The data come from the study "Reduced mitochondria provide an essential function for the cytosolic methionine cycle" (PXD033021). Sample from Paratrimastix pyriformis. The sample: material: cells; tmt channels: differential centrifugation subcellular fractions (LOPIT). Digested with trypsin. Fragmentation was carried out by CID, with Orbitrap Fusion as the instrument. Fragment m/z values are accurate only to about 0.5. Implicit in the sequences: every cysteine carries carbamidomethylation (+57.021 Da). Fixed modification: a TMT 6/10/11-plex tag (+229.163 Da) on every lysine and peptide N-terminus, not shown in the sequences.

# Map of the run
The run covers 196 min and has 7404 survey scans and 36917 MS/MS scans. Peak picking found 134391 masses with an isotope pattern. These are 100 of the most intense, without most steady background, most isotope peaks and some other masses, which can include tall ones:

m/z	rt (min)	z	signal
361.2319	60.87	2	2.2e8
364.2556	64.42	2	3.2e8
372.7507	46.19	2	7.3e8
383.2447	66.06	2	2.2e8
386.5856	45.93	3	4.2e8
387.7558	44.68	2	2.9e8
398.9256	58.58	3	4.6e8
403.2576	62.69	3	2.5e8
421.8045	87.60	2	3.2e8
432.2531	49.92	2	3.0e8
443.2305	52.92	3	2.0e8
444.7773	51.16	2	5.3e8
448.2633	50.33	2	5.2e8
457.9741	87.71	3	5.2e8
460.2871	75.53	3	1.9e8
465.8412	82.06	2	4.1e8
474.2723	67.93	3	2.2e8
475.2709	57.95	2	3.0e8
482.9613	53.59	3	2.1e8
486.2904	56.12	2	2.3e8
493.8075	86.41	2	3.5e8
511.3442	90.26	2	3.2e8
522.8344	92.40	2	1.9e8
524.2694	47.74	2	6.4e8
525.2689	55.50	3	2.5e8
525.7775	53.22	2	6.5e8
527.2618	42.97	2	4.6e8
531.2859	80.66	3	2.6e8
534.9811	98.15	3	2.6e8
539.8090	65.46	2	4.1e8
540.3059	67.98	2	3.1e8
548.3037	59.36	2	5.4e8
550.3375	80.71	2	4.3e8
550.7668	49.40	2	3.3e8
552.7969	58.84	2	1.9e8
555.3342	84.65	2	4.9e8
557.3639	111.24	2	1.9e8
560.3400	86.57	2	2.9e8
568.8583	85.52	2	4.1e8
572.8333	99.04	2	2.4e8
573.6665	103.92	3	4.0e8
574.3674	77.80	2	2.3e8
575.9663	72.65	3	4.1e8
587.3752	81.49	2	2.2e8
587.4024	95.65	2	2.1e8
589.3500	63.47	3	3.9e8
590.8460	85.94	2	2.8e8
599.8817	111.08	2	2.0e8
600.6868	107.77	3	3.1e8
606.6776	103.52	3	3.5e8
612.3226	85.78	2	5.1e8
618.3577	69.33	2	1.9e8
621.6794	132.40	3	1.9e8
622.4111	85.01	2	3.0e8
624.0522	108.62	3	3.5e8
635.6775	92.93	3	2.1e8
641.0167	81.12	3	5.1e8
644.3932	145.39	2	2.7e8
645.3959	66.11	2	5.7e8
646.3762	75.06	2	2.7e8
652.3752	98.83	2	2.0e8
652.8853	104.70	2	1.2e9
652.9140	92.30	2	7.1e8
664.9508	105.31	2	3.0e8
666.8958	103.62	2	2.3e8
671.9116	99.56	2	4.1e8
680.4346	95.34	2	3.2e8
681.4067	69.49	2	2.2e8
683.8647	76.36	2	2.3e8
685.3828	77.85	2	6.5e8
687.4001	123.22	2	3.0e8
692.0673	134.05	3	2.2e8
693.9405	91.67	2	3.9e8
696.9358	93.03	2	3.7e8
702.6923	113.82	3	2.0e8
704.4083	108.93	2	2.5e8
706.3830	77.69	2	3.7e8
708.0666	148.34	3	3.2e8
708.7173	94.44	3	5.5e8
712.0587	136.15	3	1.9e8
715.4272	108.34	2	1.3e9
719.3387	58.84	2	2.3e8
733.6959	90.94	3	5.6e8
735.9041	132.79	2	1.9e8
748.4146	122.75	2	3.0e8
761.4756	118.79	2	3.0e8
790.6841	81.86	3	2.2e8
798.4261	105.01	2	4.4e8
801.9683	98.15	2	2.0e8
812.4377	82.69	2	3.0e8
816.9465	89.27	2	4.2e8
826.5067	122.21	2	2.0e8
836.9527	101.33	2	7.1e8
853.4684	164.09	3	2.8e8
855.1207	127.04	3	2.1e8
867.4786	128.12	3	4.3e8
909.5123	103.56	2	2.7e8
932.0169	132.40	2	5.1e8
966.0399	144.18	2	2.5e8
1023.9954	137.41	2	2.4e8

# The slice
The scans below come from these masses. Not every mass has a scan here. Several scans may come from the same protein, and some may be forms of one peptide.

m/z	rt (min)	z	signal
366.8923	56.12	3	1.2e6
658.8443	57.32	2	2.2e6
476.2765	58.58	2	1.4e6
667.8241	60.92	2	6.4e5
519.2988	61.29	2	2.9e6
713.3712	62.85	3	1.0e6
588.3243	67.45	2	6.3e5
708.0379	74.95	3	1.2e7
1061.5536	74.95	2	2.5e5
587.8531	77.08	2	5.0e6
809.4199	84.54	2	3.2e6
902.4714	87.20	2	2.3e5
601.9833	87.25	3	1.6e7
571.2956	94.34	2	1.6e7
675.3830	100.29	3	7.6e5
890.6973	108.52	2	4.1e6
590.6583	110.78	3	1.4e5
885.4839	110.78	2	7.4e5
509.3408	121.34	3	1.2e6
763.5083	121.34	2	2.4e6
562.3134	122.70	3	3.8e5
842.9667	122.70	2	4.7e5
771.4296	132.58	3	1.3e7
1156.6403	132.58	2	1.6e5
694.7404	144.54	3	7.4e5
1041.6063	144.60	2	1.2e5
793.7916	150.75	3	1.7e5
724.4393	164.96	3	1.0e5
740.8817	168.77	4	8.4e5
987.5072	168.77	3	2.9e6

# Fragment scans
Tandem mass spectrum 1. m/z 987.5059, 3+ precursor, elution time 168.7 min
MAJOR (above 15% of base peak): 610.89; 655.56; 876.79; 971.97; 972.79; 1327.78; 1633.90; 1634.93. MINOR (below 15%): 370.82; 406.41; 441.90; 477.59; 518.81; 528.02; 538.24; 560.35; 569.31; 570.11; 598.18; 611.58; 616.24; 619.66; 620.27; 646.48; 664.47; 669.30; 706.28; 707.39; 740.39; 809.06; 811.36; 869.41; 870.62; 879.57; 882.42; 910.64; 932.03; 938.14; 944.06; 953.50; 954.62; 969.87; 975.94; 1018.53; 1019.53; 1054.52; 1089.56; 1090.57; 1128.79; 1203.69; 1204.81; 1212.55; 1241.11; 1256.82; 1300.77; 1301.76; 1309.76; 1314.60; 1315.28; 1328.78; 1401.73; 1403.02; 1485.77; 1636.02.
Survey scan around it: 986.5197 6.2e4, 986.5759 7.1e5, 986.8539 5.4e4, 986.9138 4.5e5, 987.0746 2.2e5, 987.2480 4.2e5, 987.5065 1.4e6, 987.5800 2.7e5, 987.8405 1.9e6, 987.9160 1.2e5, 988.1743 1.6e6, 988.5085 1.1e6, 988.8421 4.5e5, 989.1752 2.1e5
What each peak is: 538.24: y5, 706.28: y7, 1018.53: y10, 1089.56: y11, 1203.69: y12, 1633.90: y15, 598.18: b4, 669.30: b5, 740.39: b6, 811.36: b7, 406.41: b7++, 882.42: b8, 441.90: b8++, 953.50: b9, 477.59: b9++, 1054.52: b10, 528.02: b10++, 1256.82: b12, 1327.78: b13, 664.47: b13++, 879.57: b16++, 971.97: b18++, 1314.60: b25++, 1309.76: b13-H2O, 655.56: b13-H2O++, 870.62: b16-H2O++, 707.39: y7 M+1, 1019.53: y10 M+1, 1090.57: y11 M+1, 1204.81: y12 M+1, 1328.78: b13 M+1, 1634.93: y15 M+1
Putative peptide: AEPAAAAAATTTAPWFNAPTNPAGFTTL (good)
Protein: Uncharacterized protein (PAPYR_10345, A0ABQ8U8S4)

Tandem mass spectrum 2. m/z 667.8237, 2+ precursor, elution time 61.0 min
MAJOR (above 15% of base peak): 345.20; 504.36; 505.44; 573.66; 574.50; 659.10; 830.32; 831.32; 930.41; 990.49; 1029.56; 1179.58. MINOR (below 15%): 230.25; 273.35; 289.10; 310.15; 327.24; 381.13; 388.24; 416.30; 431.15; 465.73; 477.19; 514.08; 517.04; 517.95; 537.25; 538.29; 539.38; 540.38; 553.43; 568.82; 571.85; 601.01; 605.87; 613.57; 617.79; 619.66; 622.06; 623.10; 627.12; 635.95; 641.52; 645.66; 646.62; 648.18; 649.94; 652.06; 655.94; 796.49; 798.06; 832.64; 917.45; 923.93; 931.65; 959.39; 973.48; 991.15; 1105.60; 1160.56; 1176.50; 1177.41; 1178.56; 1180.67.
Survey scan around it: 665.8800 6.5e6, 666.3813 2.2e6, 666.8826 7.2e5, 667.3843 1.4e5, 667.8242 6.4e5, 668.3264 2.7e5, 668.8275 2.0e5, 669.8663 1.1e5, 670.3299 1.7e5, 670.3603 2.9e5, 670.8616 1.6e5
What each peak is: 504.36: y4, 310.15: y5++, 830.32: y7, 990.49: y8, 345.20: b1, 831.32: b5, 930.41: b6, 1029.56: b7, 1160.56: b8, 289.10: y2-NH3, 388.24: y3-NH3, 973.48: y8-NH3, 477.19: a2, 574.50: a3, 659.10: precursor-H2O++, 505.44: y4 M+1
Putative peptide: DCPNDVVMR (firm)
Protein: AMP deaminase (PAPYR_3550, A0ABQ8UMY7)

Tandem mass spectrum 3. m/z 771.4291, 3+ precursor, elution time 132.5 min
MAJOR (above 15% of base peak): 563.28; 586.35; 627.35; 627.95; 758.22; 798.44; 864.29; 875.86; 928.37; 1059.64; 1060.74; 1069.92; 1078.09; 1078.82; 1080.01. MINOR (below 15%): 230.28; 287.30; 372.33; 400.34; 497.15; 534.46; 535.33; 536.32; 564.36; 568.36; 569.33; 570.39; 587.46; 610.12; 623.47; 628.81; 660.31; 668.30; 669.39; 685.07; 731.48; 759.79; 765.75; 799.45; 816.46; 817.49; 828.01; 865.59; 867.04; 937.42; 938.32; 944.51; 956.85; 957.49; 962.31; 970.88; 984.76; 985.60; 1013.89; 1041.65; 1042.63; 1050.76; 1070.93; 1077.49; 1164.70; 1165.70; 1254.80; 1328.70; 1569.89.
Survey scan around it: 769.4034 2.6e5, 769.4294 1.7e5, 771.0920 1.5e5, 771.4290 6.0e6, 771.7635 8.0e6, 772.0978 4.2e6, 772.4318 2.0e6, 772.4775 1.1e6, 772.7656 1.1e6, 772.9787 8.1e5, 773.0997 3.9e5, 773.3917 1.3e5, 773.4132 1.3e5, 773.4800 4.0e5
What each peak is: 586.35: y5, 798.44: y7, 534.46: y9++, 627.35: y10++, 685.07: y11++, 875.86: y15++, 957.49: y16++, 287.30: b1, 400.34: b2, 563.28: b3, 660.31: b4, 816.46: b6, 944.51: b7, 1059.64: b8, 758.22: b11++, 864.29: b13++, 928.37: b14++, 984.76: b15++, 1069.92: b17++, 568.36: y5-H2O, 569.33: y5-NH3, 372.33: a2, 535.33: a3, 731.48: a5, 765.75: precursor-H2O+++, 564.36: b3 M+1, 570.39: y5-NH3 M+1, 587.46: y5 M+1, 799.45: y7 M+1, 817.49: b6 M+1, 1060.74: b8 M+1
Putative peptide: GLYPVGQDWLRPDQIIGR (firm)
Protein: Signal peptidase complex catalytic subunit SEC11 (PAPYR_965, A0ABQ8UXP8)

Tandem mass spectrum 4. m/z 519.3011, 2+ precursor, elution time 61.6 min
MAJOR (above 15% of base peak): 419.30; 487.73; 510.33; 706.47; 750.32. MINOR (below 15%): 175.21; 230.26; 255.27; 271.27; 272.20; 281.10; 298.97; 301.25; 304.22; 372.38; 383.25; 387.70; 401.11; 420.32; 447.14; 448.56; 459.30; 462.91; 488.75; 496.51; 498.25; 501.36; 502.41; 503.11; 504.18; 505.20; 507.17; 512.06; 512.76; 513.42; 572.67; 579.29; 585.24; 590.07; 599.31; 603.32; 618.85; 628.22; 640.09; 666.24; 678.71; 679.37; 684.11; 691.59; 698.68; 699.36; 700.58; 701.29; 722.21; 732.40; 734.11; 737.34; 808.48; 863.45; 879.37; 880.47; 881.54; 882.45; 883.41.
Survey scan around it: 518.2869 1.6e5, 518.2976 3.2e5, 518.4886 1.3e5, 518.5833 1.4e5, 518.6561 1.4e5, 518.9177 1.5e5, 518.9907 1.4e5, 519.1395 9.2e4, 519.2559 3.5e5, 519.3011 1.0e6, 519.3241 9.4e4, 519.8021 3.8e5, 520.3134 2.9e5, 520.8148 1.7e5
What each peak is: 175.21: y1, 579.29: y5, 666.24: y6, 737.34: y7, 301.25: b1, 459.30: b3, 603.32: b5, 750.32: b6, 863.45: b7, 281.10: y5-H2O++, 498.25: b4-H2O, 585.24: b5-H2O, 732.40: b6-H2O, 510.33: precursor-H2O++
Putative peptide: AASGSFLR (good)
Protein: Uncharacterized protein (PAPYR_310, A0ABQ8UVD8)

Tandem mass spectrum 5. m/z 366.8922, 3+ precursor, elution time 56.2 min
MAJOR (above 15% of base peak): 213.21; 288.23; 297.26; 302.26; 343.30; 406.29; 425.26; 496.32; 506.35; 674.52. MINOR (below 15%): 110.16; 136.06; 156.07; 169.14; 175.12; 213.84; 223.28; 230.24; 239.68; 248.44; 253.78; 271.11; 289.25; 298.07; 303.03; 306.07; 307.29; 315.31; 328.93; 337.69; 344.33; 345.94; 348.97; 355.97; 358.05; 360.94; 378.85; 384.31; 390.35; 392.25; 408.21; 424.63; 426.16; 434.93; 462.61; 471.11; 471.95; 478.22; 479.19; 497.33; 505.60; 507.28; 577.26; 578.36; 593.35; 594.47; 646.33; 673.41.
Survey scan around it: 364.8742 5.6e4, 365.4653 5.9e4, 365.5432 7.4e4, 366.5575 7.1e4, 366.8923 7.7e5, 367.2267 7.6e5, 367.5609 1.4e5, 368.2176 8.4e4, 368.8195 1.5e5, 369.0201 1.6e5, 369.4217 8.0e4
What each peak is: 175.12: y1, 288.23: y2, 425.26: y3, 213.21: y3++, 496.32: y4, 593.35: y5, 297.26: y5++, 378.85: y6++, 343.30: b1, 506.35: b2, 302.26: b3++, 674.52: b4, 337.69: b4++, 406.29: b5++, 239.68: y4-H2O++, 360.94: precursor-H2O+++, 110.16: immonium H, 136.06: immonium Y, 426.16: y3 M+1, 497.33: y4 M+1, 507.28: b2 M+1, 594.47: y5 M+1
Putative peptide: LYPAHIR (firm)
Protein: Armadillo-type protein (PAPYR_1914, A0ABQ8URK1)

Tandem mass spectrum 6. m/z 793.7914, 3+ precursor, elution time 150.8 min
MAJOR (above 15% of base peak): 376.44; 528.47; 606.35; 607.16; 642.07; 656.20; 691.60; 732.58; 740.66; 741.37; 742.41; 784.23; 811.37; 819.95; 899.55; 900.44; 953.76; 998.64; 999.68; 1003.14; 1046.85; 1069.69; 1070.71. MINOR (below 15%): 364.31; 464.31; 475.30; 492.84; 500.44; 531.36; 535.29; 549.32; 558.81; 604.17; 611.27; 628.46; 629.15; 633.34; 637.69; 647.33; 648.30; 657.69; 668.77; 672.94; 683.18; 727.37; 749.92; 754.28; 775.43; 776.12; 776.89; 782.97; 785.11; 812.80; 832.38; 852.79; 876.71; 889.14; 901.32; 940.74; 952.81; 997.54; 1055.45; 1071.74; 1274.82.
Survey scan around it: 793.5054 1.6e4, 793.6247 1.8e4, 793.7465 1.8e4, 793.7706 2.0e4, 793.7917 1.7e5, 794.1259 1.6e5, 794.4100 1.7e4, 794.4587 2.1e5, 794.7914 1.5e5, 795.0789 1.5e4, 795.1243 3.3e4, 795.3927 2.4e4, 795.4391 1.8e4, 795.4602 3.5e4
What each peak is: 500.44: y4, 628.46: y5, 741.37: y6, 899.55: y8, 998.64: y9, 1069.69: y10, 535.29: y10++, 642.07: y12++, 727.37: b4, 364.31: b4++, 464.31: b6++, 492.84: b7++, 549.32: b8++, 606.35: b9++, 656.20: b10++, 691.60: b11++, 819.95: b14++, 876.71: b15++, 940.74: b16++, 1046.85: b18++, 611.27: y5-NH3, 775.43: b13-H2O++, 997.54: y19++ or b17++, 742.41: y6 M+1, 900.44: y8 M+1, 999.68: y9 M+1
Putative peptide: RPEDAEGLNVAVSALQIVLR (firm)
Protein: V-type proton ATPase subunit H (PAPYR_4911, A0ABQ8UIR4)

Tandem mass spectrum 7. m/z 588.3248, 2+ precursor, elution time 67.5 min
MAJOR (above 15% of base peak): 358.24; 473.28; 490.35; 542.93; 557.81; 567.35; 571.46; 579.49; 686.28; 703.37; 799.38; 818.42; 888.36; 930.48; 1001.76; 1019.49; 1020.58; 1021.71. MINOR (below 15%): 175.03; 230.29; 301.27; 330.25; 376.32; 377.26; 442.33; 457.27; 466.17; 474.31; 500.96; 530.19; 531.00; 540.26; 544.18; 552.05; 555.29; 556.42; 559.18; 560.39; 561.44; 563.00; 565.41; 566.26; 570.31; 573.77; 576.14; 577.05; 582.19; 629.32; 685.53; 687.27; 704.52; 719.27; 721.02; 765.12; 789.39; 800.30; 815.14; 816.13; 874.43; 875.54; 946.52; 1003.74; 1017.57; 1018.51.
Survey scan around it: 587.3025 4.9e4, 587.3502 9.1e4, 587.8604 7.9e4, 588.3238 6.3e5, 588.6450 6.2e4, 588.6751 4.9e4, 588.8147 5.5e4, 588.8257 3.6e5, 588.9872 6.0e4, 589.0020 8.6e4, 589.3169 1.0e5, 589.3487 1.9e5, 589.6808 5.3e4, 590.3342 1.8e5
What each peak is: 175.03: y1, 377.26: y3, 490.35: y4, 719.27: y6, 818.42: y7, 358.24: b1, 457.27: b2, 571.46: b3, 686.28: b4, 799.38: b5, 930.48: b6, 1001.76: b7, 473.28: y4-NH3, 330.25: a1, 579.49: precursor-H2O++, 474.31: y4-NH3 M+1, 687.27: b4 M+1
Putative peptide: QVNDLMAR (firm)
Protein: PH domain-containing protein (PAPYR_1383, A0ABQ8UWR7)

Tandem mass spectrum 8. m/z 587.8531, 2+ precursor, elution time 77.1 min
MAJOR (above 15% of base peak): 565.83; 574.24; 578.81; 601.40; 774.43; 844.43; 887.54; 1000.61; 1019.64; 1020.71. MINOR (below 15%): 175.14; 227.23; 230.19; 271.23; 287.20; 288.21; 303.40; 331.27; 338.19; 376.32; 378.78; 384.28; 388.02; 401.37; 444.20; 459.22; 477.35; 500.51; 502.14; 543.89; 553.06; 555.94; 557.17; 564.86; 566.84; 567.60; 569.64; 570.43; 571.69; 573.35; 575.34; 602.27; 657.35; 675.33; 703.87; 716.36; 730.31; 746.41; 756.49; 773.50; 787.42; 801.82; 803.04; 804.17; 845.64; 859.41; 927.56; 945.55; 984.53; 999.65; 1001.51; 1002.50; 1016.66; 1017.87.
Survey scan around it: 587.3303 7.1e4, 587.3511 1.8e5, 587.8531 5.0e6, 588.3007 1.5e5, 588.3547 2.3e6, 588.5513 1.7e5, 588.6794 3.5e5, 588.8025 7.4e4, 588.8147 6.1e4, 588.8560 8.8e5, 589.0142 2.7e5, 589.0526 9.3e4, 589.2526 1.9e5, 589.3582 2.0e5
What each peak is: 175.14: y1, 288.21: y2, 401.37: y3, 287.20: b1, 774.43: b6, 887.54: b7, 1000.61: b8, 271.23: y2-NH3, 384.28: y3-NH3, 756.49: b6-H2O, 746.41: a6, 578.81: precursor-H2O++, 1001.51: b8 M+1
Putative peptide: GSTLEGILR (speculative); SAGRSVGRR (speculative)
Different peptides fit this precursor.

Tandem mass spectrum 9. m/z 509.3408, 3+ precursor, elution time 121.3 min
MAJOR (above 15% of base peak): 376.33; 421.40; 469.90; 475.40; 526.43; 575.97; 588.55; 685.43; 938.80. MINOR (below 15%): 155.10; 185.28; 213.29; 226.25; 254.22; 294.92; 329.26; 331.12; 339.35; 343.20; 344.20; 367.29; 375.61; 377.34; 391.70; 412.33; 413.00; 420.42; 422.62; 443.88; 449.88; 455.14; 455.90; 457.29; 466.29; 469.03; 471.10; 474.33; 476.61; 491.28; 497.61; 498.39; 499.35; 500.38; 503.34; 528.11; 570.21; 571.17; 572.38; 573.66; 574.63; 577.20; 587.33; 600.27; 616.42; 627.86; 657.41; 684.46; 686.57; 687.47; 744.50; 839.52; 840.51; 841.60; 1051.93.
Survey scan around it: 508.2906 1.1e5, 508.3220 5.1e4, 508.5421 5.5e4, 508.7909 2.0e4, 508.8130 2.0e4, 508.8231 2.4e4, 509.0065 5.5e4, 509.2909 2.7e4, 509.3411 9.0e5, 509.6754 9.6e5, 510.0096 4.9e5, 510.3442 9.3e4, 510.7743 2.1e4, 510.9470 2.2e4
What each peak is: 376.33: y1, 475.40: y2, 588.55: y3, 294.92: y3++, 744.50: y5, 841.60: y6, 421.40: y6++, 572.38: b4, 685.43: b5, 343.20: b5++, 839.52: b7, 420.42: b7++, 938.80: b8, 469.90: b8++, 526.43: b9++, 575.97: b10++, 503.34: precursor-H2O+++, 377.34: y1 M+1, 686.57: b5 M+1, 840.51: b7 M+1
Putative peptide: TLAGIPGVIVK (firm)
Protein: Uncharacterized protein (PAPYR_310, A0ABQ8UVD8)

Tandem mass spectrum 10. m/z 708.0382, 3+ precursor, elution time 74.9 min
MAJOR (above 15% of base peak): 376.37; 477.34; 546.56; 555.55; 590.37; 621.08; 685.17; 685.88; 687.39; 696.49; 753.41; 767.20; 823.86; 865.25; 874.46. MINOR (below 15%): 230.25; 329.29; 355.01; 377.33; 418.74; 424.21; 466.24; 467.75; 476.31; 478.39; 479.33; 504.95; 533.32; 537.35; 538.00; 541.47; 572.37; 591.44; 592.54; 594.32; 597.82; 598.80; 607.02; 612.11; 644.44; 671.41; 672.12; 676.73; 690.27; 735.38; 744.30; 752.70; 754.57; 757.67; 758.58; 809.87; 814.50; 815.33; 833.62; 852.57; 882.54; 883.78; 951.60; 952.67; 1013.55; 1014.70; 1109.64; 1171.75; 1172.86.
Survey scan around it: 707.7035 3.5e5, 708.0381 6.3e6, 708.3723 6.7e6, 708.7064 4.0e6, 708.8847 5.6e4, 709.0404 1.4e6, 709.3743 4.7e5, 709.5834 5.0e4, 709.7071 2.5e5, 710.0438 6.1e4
What each peak is: 376.37: y1, 477.34: y2, 590.37: y3, 753.41: y4, 882.54: y5, 1013.55: y6, 1171.75: y8, 598.80: y13+++, 329.29: b1, 466.24: b2, 594.32: b3, 355.01: b4++, 418.74: b5++, 951.60: b6, 476.31: b6++, 504.95: b7++, 1109.64: b8, 555.55: b8++, 621.08: b9++, 685.17: b10++, 767.20: b11++, 823.86: b12++, 572.37: y3-H2O, 735.38: y4-H2O, 546.56: b8-H2O++, 814.50: b12-H2O++, 676.73: b10-H2O++ or b10-NH3++, 478.39: y2 M+1, 591.44: y3 M+1, 754.57: y4 M+1, 952.67: b6 M+1, 1172.86: y8 M+1
Putative peptide: VHQNQDGTMEYLTK (firm)
Protein: Signal peptidase complex catalytic subunit SEC11 (PAPYR_965, A0ABQ8UXP8)

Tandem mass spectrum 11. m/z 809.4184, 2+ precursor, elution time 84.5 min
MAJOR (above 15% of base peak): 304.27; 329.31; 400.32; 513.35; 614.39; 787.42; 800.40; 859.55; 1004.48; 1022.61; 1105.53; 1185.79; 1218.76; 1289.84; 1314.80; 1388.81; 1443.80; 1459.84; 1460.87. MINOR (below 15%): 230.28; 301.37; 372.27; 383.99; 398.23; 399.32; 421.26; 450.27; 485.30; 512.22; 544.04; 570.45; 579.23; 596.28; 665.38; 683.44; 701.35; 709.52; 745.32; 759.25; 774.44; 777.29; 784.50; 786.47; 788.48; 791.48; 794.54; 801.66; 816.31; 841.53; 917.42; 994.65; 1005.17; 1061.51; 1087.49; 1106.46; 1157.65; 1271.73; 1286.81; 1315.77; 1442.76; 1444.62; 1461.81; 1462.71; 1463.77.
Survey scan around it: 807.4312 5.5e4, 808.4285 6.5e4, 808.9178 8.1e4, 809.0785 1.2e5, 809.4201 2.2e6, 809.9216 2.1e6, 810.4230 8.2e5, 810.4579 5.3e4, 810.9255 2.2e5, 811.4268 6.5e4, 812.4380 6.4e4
What each peak is: 304.27: y2, 596.28: y4, 759.25: y5, 816.31: y6, 917.42: y7, 1004.48: y8, 1105.53: y9, 1218.76: y10, 1289.84: y11, 329.31: b1, 400.32: b2, 513.35: b3, 614.39: b4, 701.35: b5, 859.55: b7, 1022.61: b8, 1185.79: b9, 1314.80: b10, 1443.80: b11, 579.23: y4-NH3, 450.27: y7-H2O++, 1087.49: y9-H2O, 1271.73: y11-H2O, 683.44: b5-H2O, 784.50: b6-H2O, 841.53: b7-H2O, 301.37: a1, 372.27: a2, 485.30: a3, 994.65: a8, 1157.65: a9, 1286.81: a10, 800.40: precursor-H2O++, 1106.46: y9 M+1, 1315.77: b10 M+1, 1444.62: b11 M+1
Putative peptide: VALTSTGYYEER (firm)
Protein: Uncharacterized protein (PAPYR_310, A0ABQ8UVD8)

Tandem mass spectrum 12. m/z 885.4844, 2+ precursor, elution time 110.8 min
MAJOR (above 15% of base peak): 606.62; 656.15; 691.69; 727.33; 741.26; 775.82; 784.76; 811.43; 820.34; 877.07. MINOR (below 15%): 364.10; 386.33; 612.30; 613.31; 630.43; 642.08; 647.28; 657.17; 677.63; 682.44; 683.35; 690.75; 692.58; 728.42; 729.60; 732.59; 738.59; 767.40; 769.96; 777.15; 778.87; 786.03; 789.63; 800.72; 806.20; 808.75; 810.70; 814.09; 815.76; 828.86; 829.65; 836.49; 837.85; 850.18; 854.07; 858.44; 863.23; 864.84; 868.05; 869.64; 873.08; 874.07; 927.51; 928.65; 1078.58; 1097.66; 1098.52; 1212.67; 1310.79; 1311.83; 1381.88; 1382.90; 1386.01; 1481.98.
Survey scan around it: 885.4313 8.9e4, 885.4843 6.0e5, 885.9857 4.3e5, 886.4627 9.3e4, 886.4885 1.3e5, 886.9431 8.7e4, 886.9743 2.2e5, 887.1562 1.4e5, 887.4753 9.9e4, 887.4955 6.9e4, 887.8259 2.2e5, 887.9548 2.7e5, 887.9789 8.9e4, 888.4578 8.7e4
Relative to scan 6, this peptide measures about 609.40 Da lighter. Recurring here: that scan's b4, b9++, b10++, b11++ and b14++.
What each peak is: 386.33: b1, 612.30: b3, 727.33: b4, 927.51: b6, 1097.66: b8, 606.62: b9++, 1310.79: b10, 656.15: b10++, 1381.88: b11, 691.69: b11++, 741.26: b12++, 784.76: b13++, 820.34: b14++, 728.42: b4 M+1
Putative peptide: RPEDAEGLNVAVSAL (firm)
Protein: V-type proton ATPase subunit H (PAPYR_4911, A0ABQ8UIR4)

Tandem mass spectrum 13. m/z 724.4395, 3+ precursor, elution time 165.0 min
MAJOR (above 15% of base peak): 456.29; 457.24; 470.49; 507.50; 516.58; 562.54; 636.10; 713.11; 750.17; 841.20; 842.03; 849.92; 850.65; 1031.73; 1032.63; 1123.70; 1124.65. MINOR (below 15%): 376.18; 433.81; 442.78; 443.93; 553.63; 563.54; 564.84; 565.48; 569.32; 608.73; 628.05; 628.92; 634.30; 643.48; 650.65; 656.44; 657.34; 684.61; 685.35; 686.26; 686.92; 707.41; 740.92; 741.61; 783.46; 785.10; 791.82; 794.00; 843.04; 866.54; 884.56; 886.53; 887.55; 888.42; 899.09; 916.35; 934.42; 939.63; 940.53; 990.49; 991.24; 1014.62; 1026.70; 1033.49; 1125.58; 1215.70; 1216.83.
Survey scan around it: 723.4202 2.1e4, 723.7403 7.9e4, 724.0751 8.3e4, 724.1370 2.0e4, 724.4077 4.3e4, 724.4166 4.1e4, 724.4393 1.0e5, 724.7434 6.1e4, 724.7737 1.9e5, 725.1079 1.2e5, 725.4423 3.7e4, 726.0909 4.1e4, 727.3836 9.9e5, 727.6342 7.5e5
What each peak is: -
Putative peptide: no reliable match

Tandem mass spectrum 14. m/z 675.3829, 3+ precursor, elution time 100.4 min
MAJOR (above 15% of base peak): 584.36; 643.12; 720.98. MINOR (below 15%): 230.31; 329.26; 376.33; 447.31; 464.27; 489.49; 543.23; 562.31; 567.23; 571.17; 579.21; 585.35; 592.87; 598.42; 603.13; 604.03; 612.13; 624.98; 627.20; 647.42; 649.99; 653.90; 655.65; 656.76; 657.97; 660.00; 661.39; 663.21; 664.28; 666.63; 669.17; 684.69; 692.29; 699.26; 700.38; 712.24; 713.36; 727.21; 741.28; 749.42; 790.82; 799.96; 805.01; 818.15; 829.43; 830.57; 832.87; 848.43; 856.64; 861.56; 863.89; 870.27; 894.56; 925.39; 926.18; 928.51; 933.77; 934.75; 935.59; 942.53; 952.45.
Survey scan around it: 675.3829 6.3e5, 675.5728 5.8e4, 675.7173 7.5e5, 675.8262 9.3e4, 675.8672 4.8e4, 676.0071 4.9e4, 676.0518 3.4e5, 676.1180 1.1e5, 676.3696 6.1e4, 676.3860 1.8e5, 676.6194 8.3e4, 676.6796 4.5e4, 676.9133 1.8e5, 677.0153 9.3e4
What each peak is: 584.36: y5, 598.42: y10++, 848.43: y14++, 329.26: b1, 700.38: b4, 829.43: b5, 942.53: b6, 720.98: b10++, 805.01: b12++, 861.56: b13++, 663.21: y11++ or b9++, 830.57: b5 M+1
Putative peptide: VLEEELINRDPALQR (firm)
Protein: Armadillo-type protein (PAPYR_1914, A0ABQ8URK1)

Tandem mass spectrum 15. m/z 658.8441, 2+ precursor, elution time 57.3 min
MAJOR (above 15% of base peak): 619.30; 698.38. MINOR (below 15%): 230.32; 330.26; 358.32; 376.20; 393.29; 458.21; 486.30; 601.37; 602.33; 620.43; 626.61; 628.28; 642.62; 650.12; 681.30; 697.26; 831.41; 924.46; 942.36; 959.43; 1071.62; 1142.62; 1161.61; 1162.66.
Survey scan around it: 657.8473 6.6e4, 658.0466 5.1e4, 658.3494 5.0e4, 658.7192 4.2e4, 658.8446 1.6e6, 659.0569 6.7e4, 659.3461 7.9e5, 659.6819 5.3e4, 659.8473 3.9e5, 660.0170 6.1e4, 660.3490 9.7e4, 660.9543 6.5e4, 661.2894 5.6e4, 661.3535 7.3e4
What each peak is: 393.29: y3, 619.30: y5, 831.41: y7, 358.32: b1, 486.30: b2, 698.38: b4, 924.46: b6, 1142.62: b8, 601.37: y5-H2O, 330.26: a1, 650.12: precursor-H2O++, 620.43: y5 M+1
Putative peptide: QQPDPEFAR (firm)
Protein: TATA-box-binding protein (PAPYR_2252, A0ABQ8UV26)

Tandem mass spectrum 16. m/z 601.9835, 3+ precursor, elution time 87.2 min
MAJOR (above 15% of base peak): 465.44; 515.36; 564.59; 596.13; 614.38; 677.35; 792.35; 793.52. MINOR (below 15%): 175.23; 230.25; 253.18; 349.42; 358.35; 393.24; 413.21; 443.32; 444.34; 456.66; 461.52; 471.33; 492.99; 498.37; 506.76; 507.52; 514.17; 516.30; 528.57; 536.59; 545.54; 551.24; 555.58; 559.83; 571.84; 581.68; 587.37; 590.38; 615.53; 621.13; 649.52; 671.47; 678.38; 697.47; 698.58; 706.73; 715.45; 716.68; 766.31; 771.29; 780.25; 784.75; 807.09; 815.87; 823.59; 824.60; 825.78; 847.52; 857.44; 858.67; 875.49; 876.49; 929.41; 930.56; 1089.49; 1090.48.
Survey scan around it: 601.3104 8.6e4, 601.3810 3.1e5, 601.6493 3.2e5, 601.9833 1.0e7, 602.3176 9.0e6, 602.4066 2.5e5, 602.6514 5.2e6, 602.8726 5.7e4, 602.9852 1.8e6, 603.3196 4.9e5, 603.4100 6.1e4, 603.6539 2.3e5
What each peak is: 393.24: y3, 677.35: y6, 792.35: y7, 929.41: y8, 465.44: y8++, 1089.49: y9, 545.54: y9++, 444.34: b2, 515.36: b3, 614.38: b4, 715.45: b5, 875.49: b6, 506.76: b7++, 564.59: b8++, 621.13: b9++, 649.52: b10++, 857.44: b6-H2O, 847.52: a6, 516.30: b3 M+1, 615.53: b4 M+1, 678.38: y6 M+1, 793.52: y7 M+1, 876.49: b6 M+1, 1090.48: y9 M+1
Putative peptide: TLAVTCHDLGNFAR (firm)
Protein: V-type proton ATPase subunit H (PAPYR_4911, A0ABQ8UIR4)

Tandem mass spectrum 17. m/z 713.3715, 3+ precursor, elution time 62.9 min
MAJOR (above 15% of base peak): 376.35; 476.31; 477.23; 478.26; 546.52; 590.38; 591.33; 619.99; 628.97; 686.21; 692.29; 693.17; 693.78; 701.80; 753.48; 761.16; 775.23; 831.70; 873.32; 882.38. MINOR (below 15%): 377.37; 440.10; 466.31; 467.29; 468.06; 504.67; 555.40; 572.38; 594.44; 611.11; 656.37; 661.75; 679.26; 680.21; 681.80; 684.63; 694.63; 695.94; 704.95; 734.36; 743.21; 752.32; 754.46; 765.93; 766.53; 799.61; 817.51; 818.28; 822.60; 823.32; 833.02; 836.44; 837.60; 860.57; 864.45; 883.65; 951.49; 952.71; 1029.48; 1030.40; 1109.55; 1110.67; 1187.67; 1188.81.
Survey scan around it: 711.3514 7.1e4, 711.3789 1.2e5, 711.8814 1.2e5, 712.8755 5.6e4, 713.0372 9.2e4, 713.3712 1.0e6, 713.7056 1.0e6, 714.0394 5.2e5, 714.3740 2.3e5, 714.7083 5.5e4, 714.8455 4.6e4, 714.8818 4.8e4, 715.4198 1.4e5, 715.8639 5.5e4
Relative to scan 10, the neutral mass is about 16.00 Da heavier. Shared peaks include that scan's b6++, b8, b8++, y1, y2, y3, y4 and y5. Shifted by that mass, divided by the ion's charge: scan 10's b9++ to 628.97, b11++ to 775.23, b12++ to 831.70, y6 to 1029.48, y8 to 1187.67.
What each peak is: 376.35: y1, 477.23: y2, 590.38: y3, 753.48: y4, 882.38: y5, 1029.48: y6, 1187.67: y8, 466.31: b2, 836.44: b5, 951.49: b6, 476.31: b6++, 1109.55: b8, 555.40: b8++, 628.97: b9++, 693.78: b10++, 775.23: b11++, 831.70: b12++, 572.38: y3-H2O, 864.45: y5-H2O, 546.52: b8-H2O++, 619.99: b9-H2O++, 765.93: b11-H2O++, 822.60: b12-H2O++, 594.44: y8++ or b3, 684.63: b10-H2O++ or b10-NH3++, 873.32: b13-H2O++ or b13-NH3++, 478.26: y2 M+1, 591.33: y3 M+1, 754.46: y4 M+1, 837.60: b5 M+1, 1110.67: b8 M+1
Putative peptide: VHQNQDGTM(ox)EYLTK (firm)
Protein: Signal peptidase complex catalytic subunit SEC11 (PAPYR_965, A0ABQ8UXP8)

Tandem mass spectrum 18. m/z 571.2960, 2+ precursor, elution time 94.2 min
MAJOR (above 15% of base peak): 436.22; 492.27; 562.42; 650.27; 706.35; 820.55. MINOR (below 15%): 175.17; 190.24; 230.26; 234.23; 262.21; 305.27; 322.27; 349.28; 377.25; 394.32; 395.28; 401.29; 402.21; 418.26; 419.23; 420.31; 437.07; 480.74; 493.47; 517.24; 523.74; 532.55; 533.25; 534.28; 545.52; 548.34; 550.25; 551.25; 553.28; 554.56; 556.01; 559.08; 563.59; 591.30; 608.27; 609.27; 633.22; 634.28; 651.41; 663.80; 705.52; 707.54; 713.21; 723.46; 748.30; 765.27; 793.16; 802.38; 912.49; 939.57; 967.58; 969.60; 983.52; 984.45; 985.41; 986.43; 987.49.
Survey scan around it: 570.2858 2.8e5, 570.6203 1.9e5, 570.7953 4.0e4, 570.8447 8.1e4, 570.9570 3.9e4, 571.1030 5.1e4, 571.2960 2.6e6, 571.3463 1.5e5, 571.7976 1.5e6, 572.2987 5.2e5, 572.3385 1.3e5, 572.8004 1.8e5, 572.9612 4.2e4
What each peak is: 175.17: y1, 322.27: y2, 436.22: y3, 551.25: y4, 650.27: y5, 765.27: y6, 377.25: b1, 492.27: b2, 591.30: b3, 706.35: b4, 820.55: b5, 967.58: b6, 305.27: y2-NH3, 419.23: y3-NH3, 349.28: a1, 939.57: a6, 562.42: precursor-H2O++, 420.31: y3-NH3 M+1, 437.07: y3 M+1, 651.41: y5 M+1, 707.54: b4 M+1
Putative peptide: FDVDNFR (firm)
Protein: V-type proton ATPase subunit H (PAPYR_4911, A0ABQ8UIR4)

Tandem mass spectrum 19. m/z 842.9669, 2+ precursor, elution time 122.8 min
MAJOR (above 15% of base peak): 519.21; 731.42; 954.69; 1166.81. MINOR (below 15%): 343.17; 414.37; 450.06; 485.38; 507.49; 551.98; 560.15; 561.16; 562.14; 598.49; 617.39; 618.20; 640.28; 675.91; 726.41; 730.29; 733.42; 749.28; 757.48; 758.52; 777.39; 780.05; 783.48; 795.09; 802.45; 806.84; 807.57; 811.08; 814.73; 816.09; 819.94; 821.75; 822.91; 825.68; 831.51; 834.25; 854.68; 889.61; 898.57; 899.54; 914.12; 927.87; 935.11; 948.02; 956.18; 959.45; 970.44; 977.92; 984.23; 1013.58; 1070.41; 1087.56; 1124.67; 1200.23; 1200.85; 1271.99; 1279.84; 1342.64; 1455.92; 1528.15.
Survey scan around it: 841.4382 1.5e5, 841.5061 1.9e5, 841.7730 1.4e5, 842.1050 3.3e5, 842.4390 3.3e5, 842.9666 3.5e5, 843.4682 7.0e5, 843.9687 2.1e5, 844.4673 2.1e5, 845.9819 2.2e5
What each peak is: 519.21: y4, 731.42: y6, 959.45: y8, 1087.56: y9, 1342.64: y12, 343.17: b1, 414.37: b2, 485.38: b3, 598.49: b4, 726.41: b5, 954.69: b7, 1166.81: b9, 1279.84: b10, 617.39: y5-NH3, 618.20: y5-NH3 M+1
Putative peptide: LAALQLDPDICAR (firm)
Protein: Armadillo-type protein (PAPYR_1914, A0ABQ8URK1)

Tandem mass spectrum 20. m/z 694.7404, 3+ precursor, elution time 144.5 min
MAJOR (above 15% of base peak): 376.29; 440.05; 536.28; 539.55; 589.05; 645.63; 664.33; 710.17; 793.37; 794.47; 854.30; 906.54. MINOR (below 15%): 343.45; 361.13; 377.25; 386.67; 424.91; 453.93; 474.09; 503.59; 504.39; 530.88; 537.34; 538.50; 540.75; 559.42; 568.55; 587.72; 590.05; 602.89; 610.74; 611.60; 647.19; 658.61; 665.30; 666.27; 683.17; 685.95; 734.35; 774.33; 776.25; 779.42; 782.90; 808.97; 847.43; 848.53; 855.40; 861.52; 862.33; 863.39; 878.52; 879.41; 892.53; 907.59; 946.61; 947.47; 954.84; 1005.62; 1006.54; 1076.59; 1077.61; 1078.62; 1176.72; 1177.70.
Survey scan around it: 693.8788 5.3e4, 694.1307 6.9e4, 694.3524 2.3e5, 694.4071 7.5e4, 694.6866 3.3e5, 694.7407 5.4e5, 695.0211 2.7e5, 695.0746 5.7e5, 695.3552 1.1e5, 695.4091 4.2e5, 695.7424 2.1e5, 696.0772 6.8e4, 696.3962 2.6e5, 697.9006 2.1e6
What each peak is: 376.29: y1, 536.28: y2, 664.33: y3, 793.37: y4, 906.54: y5, 1005.62: y6, 1076.59: y7, 602.89: y8++, 779.42: b5, 878.52: b6, 1006.54: b7, 1077.61: b8, 539.55: b8++, 1176.72: b9, 589.05: b9++, 645.63: b10++, 710.17: b11++, 854.30: b13++, 503.59: b7++ or y6++, 377.25: y1 M+1, 665.30: y3 M+1, 794.47: y4 M+1, 879.41: b6 M+1, 907.59: y5 M+1, 1078.62: b8 M+1
Putative peptide: LPPELVQAVIEQCK (firm)
Protein: AMP deaminase (PAPYR_3550, A0ABQ8UMY7)

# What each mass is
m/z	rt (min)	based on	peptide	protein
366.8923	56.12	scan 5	LYPAHIR	Armadillo-type protein (A0ABQ8URK1)
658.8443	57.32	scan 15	QQPDPEFAR	TATA-box-binding protein (A0ABQ8UV26)
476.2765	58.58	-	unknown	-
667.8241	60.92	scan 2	DCPNDVVMR	AMP deaminase (A0ABQ8UMY7)
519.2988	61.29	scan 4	AASGSFLR	Uncharacterized protein (A0ABQ8UVD8)
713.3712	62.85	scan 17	VHQNQDGTM(ox)EYLTK	Signal peptidase complex catalytic subunit SEC11 (A0ABQ8UXP8)
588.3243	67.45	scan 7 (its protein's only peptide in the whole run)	QVNDLMAR	PH domain-containing protein (A0ABQ8UWR7) (rests on one peptide)
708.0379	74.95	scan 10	VHQNQDGTMEYLTK	Signal peptidase complex catalytic subunit SEC11 (A0ABQ8UXP8)
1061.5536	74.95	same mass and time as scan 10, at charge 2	VHQNQDGTMEYLTK	Signal peptidase complex catalytic subunit SEC11 (A0ABQ8UXP8)
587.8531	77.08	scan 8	GSTLEGILR (only a guess)	-
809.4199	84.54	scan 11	VALTSTGYYEER	Uncharacterized protein (A0ABQ8UVD8)
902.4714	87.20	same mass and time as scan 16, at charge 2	TLAVTCHDLGNFAR	V-type proton ATPase subunit H (A0ABQ8UIR4)
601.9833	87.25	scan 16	TLAVTCHDLGNFAR	V-type proton ATPase subunit H (A0ABQ8UIR4)
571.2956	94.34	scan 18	FDVDNFR	V-type proton ATPase subunit H (A0ABQ8UIR4)
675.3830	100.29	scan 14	VLEEELINRDPALQR	Armadillo-type protein (A0ABQ8URK1)
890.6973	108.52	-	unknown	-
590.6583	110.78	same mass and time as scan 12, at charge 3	RPEDAEGLNVAVSAL	V-type proton ATPase subunit H (A0ABQ8UIR4)
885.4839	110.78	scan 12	RPEDAEGLNVAVSAL	V-type proton ATPase subunit H (A0ABQ8UIR4)
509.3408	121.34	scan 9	TLAGIPGVIVK	Uncharacterized protein (A0ABQ8UVD8)
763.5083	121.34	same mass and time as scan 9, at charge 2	TLAGIPGVIVK	Uncharacterized protein (A0ABQ8UVD8)
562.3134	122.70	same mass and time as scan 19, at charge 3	LAALQLDPDICAR	Armadillo-type protein (A0ABQ8URK1)
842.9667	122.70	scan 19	LAALQLDPDICAR	Armadillo-type protein (A0ABQ8URK1)
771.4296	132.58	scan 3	GLYPVGQDWLRPDQIIGR	Signal peptidase complex catalytic subunit SEC11 (A0ABQ8UXP8)
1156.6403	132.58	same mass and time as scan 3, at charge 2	GLYPVGQDWLRPDQIIGR	Signal peptidase complex catalytic subunit SEC11 (A0ABQ8UXP8)
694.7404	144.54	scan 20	LPPELVQAVIEQCK	AMP deaminase (A0ABQ8UMY7)
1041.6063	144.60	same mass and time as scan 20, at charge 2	LPPELVQAVIEQCK	AMP deaminase (A0ABQ8UMY7)
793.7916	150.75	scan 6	RPEDAEGLNVAVSALQIVLR	V-type proton ATPase subunit H (A0ABQ8UIR4)
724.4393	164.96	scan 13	unknown	-
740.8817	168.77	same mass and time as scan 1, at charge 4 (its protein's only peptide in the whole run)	AEPAAAAAATTTAPWFNAPTNPAGFTTL	Uncharacterized protein (A0ABQ8U8S4) (rests on one peptide)
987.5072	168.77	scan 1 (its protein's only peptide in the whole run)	AEPAAAAAATTTAPWFNAPTNPAGFTTL	Uncharacterized protein (A0ABQ8U8S4) (rests on one peptide)

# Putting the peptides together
- Scans 2 and 20: 2 peptides of AMP deaminase (PAPYR_3550, A0ABQ8UMY7). These scans cover residues 188-196 and 698-711 of its 1164 residues.
- Scans 3, 10 and 17: 2 peptides of Signal peptidase complex catalytic subunit SEC11 (PAPYR_965, A0ABQ8UXP8). These scans cover residues 102-115 and 125-142 of its 180 residues.
- Scans 4, 9 and 11: 3 peptides of Uncharacterized protein (PAPYR_310, A0ABQ8UVD8). These scans cover residues 45-55, 246-257 and 536-543 of its 577 residues.
- Scans 5, 14 and 19: 3 peptides of Armadillo-type protein (PAPYR_1914, A0ABQ8URK1). These scans cover residues 565-577, 801-807 and 1032-1046 of its 1205 residues.
- Scans 6, 12, 16 and 18: 4 peptides of V-type proton ATPase subunit H (PAPYR_4911, A0ABQ8UIR4). These scans cover residues 169-188, 356-362 and 378-391 of its 478 residues.